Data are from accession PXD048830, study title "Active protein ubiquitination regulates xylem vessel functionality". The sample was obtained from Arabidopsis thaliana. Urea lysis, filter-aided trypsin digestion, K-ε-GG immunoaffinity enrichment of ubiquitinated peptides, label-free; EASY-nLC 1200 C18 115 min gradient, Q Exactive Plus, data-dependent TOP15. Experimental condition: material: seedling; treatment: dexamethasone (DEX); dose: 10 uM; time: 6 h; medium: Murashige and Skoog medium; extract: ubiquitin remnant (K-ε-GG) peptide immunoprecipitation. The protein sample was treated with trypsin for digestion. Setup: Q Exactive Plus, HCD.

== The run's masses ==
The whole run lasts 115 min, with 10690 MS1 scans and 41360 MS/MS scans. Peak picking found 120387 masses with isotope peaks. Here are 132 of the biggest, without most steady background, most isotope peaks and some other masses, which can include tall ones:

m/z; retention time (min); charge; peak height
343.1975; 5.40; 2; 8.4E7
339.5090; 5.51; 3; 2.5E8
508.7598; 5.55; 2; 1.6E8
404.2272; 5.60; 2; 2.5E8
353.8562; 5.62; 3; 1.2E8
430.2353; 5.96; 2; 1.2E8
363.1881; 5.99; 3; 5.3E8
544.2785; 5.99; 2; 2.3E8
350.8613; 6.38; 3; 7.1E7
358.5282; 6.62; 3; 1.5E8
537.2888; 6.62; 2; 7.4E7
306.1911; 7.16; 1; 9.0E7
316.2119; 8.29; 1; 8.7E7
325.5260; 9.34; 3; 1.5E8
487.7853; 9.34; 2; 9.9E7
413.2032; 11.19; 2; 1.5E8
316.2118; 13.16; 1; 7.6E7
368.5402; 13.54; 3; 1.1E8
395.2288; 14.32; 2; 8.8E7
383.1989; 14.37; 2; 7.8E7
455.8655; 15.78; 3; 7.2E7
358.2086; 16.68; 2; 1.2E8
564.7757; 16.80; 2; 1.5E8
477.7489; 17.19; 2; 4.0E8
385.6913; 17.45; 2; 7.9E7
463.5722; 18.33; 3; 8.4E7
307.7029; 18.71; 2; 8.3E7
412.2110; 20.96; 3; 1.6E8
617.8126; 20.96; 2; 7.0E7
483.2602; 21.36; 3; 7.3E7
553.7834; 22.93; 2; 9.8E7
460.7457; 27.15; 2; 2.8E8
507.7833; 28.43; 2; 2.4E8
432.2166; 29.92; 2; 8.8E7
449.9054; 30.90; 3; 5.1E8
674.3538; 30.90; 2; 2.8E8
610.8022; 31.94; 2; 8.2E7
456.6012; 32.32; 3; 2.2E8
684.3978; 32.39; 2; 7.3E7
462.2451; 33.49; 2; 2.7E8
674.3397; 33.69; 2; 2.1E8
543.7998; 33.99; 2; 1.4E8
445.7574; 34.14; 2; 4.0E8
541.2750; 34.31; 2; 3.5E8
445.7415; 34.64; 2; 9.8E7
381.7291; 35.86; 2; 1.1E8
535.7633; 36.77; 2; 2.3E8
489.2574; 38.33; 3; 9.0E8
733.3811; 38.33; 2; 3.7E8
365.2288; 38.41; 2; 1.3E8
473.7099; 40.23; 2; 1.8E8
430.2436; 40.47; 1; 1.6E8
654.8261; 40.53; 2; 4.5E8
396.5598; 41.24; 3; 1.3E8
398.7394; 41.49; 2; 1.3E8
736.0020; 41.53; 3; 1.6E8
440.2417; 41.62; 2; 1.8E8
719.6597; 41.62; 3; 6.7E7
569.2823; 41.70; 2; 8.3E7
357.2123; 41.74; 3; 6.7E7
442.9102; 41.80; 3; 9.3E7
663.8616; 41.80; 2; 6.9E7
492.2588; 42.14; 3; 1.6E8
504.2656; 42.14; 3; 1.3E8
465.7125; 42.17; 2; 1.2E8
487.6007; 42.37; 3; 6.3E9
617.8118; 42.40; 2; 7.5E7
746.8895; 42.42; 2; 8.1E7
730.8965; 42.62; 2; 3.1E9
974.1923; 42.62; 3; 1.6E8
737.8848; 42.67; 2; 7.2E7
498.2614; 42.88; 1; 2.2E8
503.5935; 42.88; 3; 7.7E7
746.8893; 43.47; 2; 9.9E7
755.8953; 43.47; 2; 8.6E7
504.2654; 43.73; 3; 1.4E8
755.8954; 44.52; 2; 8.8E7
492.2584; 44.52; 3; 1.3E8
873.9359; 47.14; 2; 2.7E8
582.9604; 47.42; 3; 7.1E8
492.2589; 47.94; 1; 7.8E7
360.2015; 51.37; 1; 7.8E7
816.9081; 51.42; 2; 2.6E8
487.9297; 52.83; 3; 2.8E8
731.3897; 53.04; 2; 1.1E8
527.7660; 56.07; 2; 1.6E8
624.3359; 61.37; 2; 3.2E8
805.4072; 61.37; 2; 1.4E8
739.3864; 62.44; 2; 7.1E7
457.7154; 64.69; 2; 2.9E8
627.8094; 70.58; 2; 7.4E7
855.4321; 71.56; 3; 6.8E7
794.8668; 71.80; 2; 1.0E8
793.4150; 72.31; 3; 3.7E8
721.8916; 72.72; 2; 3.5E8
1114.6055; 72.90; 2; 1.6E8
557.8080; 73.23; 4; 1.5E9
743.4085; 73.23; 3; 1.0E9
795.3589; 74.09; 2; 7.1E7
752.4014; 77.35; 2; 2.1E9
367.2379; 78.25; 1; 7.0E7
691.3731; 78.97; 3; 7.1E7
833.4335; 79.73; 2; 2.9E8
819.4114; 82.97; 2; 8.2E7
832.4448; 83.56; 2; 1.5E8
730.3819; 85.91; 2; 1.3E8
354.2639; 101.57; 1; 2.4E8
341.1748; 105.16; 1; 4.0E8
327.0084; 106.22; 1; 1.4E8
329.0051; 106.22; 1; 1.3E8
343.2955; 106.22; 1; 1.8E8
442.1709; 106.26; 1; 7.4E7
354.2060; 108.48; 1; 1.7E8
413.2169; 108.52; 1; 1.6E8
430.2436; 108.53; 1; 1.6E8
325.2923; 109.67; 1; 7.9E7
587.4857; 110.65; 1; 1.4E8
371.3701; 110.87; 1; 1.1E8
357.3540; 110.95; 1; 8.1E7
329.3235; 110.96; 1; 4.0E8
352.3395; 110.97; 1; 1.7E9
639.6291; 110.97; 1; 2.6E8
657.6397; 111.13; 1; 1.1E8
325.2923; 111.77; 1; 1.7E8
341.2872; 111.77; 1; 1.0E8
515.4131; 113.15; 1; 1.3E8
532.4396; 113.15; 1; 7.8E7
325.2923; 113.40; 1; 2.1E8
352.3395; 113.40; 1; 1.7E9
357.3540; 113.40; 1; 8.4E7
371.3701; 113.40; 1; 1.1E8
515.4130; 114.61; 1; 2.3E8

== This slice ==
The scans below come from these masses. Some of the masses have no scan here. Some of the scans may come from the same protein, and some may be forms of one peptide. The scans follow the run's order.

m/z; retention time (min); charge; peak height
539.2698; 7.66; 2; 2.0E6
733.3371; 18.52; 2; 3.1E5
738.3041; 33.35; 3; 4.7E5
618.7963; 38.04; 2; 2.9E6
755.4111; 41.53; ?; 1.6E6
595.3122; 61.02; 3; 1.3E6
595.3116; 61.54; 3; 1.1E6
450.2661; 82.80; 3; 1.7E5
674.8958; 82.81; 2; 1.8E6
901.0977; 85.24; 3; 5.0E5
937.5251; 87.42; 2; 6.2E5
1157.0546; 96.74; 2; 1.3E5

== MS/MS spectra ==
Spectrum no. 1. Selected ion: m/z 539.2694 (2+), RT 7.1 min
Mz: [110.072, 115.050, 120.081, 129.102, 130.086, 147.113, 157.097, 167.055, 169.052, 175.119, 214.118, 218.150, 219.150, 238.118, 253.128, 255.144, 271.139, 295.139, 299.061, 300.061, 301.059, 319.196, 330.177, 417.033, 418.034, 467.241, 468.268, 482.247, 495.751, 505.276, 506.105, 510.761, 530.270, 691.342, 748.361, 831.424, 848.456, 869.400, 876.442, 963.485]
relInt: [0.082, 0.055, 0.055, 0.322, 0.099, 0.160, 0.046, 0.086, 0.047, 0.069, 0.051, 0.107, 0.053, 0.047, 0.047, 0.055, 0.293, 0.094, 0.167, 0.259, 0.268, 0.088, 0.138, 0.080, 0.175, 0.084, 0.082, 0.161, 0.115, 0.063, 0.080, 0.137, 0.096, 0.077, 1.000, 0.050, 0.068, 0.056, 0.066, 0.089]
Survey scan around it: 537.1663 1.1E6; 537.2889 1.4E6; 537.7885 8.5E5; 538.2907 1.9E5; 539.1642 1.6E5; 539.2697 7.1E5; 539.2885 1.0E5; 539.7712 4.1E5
Best hit: SK[+114.0429]GGEWTAK
Match confidence: 99%
Competing matches: n/a
Labelled peaks: 147.113 = y1, 218.150 = y2, 319.196 = y3, 505.276 = y4, 691.342 = y6, 748.361 = y7, 495.751 = y8++, 330.177 = b2, 129.102 = y1-H2O, 130.086 = y1-NH3

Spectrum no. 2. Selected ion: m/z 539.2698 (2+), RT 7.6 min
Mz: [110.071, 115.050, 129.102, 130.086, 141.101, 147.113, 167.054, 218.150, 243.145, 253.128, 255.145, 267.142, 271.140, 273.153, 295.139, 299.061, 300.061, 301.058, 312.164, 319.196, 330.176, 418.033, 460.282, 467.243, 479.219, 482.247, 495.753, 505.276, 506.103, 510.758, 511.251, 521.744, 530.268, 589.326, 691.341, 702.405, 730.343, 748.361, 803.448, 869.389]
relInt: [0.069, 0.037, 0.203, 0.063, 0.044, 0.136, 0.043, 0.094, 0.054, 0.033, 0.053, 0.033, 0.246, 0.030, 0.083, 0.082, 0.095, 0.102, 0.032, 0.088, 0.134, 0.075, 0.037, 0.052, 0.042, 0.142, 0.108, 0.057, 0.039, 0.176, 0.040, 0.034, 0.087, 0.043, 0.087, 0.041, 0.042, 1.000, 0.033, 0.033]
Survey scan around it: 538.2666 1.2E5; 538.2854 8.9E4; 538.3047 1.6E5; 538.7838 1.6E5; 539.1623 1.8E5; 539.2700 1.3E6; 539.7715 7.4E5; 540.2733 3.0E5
The same precursor as scan 1. Shared peaks include scan 1's b2, y1, y2, y3, y4, y6, y7 and y8++.
Best hit: SK[+114.0429]GGEWTAK
Match confidence: 99%
Competing matches: n/a
Labelled peaks: 147.113 = y1, 218.150 = y2, 319.196 = y3, 505.276 = y4, 691.341 = y6, 748.361 = y7, 495.753 = y8++, 330.176 = b2, 129.102 = y1-H2O, 130.086 = y1-NH3, 312.164 = b2-H2O, 530.268 = parent-H2O++, 115.050 = GG internal

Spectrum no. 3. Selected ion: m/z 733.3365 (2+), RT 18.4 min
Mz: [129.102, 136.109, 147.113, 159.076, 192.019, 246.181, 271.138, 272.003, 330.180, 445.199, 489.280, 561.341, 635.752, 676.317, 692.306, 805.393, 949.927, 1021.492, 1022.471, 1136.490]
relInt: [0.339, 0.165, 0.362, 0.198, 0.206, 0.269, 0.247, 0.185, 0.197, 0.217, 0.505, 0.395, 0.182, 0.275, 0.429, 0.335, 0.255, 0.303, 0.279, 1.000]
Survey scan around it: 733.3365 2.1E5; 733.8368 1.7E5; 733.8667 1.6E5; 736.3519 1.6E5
Best hit: SK[+114.0429]DSELSEDDVK
Match confidence: 99%
Competing matches: n/a
Labelled peaks: 147.113 = y1, 246.181 = y2, 692.306 = y6, 805.393 = y7, 1136.490 = y10, 330.180 = b2, 445.199 = b3, 129.102 = y1-H2O

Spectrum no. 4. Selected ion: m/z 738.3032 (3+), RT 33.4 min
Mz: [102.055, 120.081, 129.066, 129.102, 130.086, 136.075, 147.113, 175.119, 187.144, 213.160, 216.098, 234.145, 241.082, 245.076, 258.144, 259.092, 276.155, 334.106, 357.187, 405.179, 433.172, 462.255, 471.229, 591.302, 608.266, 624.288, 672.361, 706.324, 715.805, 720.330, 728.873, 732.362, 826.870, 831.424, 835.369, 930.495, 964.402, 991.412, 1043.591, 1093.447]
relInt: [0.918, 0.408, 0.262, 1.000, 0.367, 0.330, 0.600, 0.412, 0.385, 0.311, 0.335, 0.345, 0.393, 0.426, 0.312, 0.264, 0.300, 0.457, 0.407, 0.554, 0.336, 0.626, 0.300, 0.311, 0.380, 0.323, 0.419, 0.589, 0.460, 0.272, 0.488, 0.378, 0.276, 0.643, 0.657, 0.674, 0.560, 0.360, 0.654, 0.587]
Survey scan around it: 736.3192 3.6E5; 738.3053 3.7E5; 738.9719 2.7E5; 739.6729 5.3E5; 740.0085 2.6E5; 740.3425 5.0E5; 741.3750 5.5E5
Best hit: NK[+114.0429]NFEEDEEEEDESVEK
Match confidence: 99%
Competing matches: n/a
Labelled peaks: 147.113 = y1, 276.155 = y2, 462.255 = y4, 591.302 = y5, 706.324 = y6, 835.369 = y7, 964.402 = y8, 1093.447 = y9, 357.187 = b2, 471.229 = b3, 991.412 = b7, 129.102 = y1-H2O, 130.086 = y1-NH3, 258.144 = y2-H2O, 102.055 = Imm-E, 120.081 = Imm-F

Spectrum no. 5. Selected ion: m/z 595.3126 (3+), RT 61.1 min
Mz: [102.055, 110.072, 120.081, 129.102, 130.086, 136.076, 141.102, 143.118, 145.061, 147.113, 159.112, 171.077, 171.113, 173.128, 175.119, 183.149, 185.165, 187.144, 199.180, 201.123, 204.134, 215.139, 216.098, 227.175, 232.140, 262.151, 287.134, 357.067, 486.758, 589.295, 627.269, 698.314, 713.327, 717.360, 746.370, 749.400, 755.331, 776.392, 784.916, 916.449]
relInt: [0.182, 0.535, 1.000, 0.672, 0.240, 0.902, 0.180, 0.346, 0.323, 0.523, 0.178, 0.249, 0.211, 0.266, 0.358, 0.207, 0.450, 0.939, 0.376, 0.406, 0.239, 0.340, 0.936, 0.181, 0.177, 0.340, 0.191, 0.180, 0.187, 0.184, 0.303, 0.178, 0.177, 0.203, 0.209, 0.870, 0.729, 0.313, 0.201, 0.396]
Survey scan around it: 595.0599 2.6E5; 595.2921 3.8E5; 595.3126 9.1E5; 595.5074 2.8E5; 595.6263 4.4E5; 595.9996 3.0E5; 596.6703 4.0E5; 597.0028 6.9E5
Best hit: SGAAPLGK[+114.0429]ELEDAVNAK
Match confidence: 90%
Competing matches: n/a
Labelled peaks: 147.113 = y1, 746.370 = y7, 749.400 = y13++, 784.916 = y14++, 145.061 = b2, 216.098 = b3, 287.134 = b4, 129.102 = y1-H2O, 130.086 = y1-NH3, 201.123 = y2-NH3, 102.055 = Imm-E
Another precursor seems to contribute: HYLSLTSGGLGAYSDSR, 3+, precursor 595.29. Ions: 175.119 = y1, 262.151 = y2, 627.269 = y5, 698.314 = y6, 755.331 = y7, 916.449 = b9

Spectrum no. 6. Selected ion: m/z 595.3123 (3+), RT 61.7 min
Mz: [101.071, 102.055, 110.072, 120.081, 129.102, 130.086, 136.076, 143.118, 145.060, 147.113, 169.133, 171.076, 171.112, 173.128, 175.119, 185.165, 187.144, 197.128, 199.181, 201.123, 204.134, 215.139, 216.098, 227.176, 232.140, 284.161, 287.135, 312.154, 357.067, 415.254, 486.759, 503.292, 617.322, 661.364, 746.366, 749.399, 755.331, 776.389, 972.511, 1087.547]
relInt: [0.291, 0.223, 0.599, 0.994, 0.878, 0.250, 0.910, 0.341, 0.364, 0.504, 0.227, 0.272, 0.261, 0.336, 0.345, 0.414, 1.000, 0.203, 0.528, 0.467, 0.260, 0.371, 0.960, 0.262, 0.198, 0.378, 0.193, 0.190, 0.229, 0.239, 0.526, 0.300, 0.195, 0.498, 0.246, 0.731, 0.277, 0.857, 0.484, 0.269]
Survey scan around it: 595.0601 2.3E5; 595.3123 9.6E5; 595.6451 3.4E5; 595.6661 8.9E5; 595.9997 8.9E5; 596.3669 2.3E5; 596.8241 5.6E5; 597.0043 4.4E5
Same precursor as scan 5. The peaks in common include that scan's b2, b3, b4, y1, y7 and y13++.
Best hit: SGAAPLGK[+114.0429]ELEDAVNAK
Match confidence: 90%
Competing matches: n/a
Labelled peaks: 147.113 = y1, 617.322 = y6, 746.366 = y7, 749.399 = y13++, 145.060 = b2, 216.098 = b3, 287.135 = b4, 129.102 = y1-H2O, 130.086 = y1-NH3, 201.123 = y2-NH3, 102.055 = Imm-E

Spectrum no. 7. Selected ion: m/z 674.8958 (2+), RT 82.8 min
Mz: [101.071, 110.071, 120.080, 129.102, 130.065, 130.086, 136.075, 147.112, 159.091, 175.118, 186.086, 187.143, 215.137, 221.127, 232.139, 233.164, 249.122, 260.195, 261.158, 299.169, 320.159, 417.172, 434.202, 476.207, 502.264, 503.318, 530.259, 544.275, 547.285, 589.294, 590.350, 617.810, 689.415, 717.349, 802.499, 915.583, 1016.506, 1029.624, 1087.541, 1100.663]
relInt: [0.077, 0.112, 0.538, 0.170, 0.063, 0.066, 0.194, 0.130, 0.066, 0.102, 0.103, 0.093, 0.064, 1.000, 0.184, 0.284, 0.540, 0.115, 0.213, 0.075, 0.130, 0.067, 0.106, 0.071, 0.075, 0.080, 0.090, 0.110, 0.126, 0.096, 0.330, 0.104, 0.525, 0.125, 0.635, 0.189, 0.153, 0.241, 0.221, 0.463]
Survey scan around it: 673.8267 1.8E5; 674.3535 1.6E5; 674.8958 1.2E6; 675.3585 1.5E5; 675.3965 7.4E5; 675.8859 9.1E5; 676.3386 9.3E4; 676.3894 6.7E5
Best hit: TFANLLVSSGVLK
Match confidence: 95%
Competing matches: n/a
Labelled peaks: 147.112 = y1, 260.195 = y2, 503.318 = y5, 590.350 = y6, 689.415 = y7, 802.499 = y8, 915.583 = y9, 1029.624 = y10, 1100.663 = y11, 249.122 = b2, 320.159 = b3, 434.202 = b4, 547.285 = b5, 129.102 = y1-H2O, 130.086 = y1-NH3, 417.172 = b4-NH3, 530.259 = b5-NH3, 221.127 = a2, 186.086 = AN internal, 299.169 = ANL internal, 120.080 = Imm-F

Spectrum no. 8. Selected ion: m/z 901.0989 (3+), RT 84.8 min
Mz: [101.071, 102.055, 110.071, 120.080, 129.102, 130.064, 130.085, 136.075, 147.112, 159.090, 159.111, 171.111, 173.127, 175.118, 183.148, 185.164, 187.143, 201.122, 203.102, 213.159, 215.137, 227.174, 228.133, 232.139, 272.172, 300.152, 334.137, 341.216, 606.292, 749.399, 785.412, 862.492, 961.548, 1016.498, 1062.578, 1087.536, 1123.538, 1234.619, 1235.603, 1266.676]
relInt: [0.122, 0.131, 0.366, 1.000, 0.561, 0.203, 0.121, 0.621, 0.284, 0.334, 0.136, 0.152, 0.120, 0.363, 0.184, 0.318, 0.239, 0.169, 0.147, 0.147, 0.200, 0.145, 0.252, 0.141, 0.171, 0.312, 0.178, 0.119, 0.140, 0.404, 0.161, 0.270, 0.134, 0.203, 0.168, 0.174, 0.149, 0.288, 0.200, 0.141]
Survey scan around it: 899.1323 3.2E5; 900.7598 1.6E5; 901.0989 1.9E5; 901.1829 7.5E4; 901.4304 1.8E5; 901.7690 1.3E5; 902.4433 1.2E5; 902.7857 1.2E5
Best hit: FGEWDVNDPSSAEGFTVIFNK[+114.0429]AR selected as M+1
Match confidence: 85%
Competing matches: anything else 15%
Labelled peaks: 175.118 = y1, 749.399 = y5, 862.492 = y6, 961.548 = y7, 1266.676 = y10, 334.137 = b3, 102.055 = Imm-E, 120.080 = Imm-F, 159.090 = Imm-W

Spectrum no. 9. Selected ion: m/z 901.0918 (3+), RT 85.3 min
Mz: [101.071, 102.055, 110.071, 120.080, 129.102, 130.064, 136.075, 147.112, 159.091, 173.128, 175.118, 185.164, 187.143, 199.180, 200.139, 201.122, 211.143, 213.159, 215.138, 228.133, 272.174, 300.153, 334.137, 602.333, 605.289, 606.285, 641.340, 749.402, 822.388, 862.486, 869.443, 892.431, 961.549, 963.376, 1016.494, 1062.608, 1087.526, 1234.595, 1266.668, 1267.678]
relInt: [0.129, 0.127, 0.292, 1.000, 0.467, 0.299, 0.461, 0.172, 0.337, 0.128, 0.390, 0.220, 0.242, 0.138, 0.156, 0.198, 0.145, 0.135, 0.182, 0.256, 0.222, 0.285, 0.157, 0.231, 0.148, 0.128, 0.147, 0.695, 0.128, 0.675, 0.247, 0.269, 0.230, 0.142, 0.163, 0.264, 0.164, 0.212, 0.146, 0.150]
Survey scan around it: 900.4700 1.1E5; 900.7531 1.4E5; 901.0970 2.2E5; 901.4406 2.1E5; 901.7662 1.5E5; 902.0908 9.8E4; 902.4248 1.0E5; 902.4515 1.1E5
Best hit: FGEWDVNDPSSAEGFTVIFNK[+114.0429]AR selected as M+1
Match confidence: 85%
Competing matches: anything else 15%
Labelled peaks: 175.118 = y1, 602.333 = y4, 749.402 = y5, 862.486 = y6, 961.549 = y7, 1062.608 = y8, 869.443 = y15++, 334.137 = b3, 963.376 = b8, 173.128 = TV-CO internal, 185.164 = VI-CO internal, 201.122 = TV internal, 213.159 = VI internal, 102.055 = Imm-E, 120.080 = Imm-F, 159.091 = Imm-W

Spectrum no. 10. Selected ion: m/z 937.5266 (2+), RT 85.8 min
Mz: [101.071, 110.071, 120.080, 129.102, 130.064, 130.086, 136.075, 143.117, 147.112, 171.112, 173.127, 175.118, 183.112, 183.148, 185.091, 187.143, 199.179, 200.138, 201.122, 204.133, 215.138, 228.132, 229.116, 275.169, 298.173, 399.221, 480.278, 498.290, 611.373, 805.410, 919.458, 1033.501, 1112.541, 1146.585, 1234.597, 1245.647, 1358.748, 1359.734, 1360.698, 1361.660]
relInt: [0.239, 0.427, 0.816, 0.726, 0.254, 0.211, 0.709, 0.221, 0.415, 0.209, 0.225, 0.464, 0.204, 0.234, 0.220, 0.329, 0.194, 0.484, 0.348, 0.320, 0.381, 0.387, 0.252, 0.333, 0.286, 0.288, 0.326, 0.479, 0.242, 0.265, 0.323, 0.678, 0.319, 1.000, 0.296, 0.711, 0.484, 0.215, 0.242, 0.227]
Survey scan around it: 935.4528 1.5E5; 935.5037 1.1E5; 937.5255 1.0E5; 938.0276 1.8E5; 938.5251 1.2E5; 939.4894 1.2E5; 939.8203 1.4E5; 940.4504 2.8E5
Best hit: TTITVLVLNNGAMSALAGK
Match confidence: 99%
Competing matches: n/a
Labelled peaks: 147.112 = y1, 204.133 = y2, 275.169 = y3, 805.410 = y9, 919.458 = y10, 1033.501 = y11, 1146.585 = y12, 1245.647 = y13, 129.102 = y1-H2O, 130.086 = y1-NH3, 185.091 = b2-H2O, 298.173 = b3-H2O, 399.221 = b4-H2O, 498.290 = b5-H2O, 611.373 = b6-H2O, 173.127 = TV-CO internal, 183.112 = TV-H2O internal, 187.143 = TI-CO internal, 200.138 = LN-CO internal, 201.122 = TV internal, 215.138 = TI internal, 228.132 = LN internal

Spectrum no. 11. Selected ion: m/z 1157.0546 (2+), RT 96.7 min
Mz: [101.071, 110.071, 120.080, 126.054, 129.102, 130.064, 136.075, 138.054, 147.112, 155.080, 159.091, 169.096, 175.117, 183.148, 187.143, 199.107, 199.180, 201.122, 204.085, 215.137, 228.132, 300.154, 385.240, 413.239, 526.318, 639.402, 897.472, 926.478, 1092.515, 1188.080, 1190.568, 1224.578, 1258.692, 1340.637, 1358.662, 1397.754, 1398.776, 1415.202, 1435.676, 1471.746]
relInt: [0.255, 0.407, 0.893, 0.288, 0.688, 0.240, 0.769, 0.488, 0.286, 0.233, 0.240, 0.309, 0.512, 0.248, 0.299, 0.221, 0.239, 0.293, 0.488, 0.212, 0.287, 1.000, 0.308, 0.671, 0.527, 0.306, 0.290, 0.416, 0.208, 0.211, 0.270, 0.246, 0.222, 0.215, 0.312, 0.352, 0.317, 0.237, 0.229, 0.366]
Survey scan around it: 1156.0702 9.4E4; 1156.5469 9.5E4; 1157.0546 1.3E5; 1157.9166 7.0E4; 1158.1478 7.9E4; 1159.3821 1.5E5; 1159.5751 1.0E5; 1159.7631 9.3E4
Best hit: no reliable match

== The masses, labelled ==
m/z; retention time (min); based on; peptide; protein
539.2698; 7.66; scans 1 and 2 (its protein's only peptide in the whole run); SK[+114.0429]GGEWTAK; RPP3B (rests on one peptide)
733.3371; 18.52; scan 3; SK[+114.0429]DSELSEDDVK; 4CL1
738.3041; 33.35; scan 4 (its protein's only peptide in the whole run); NK[+114.0429]NFEEDEEEEDESVEK; YSL5 (rests on one peptide)
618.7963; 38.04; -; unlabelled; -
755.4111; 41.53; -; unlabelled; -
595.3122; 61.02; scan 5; SGAAPLGK[+114.0429]ELEDAVNAK; 4CL1
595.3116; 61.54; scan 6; SGAAPLGK[+114.0429]ELEDAVNAK; 4CL1
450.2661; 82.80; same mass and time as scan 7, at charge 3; TFANLLVSSGVLK; FLA8 (or a close relative)
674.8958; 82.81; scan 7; TFANLLVSSGVLK; FLA8 (or a close relative)
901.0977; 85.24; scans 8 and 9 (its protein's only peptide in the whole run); FGEWDVNDPSSAEGFTVIFNK[+114.0429]AR selected as M+1; RPM1-interacting protein 4 (RIN4) family protein (F4IV84) (rests on one peptide)
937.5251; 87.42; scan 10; TTITVLVLNNGAMSALAGK; FLA8
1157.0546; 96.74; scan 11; unlabelled; -

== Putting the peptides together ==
- Scans 3, 5 and 6: 2 peptides of 4-coumarate--CoA ligase 1 (4CL1, Q42524). These scans cover residues 328-344 and 507-518 of its 561 residues.
- Scans 7 and 10: 2 peptides of Fasciclin-like arabinogalactan protein 8 (FLA8, O22126). These scans cover residues 58-76 and 201-213 of its 420 residues. 1 of the peptides could also come from a close relative.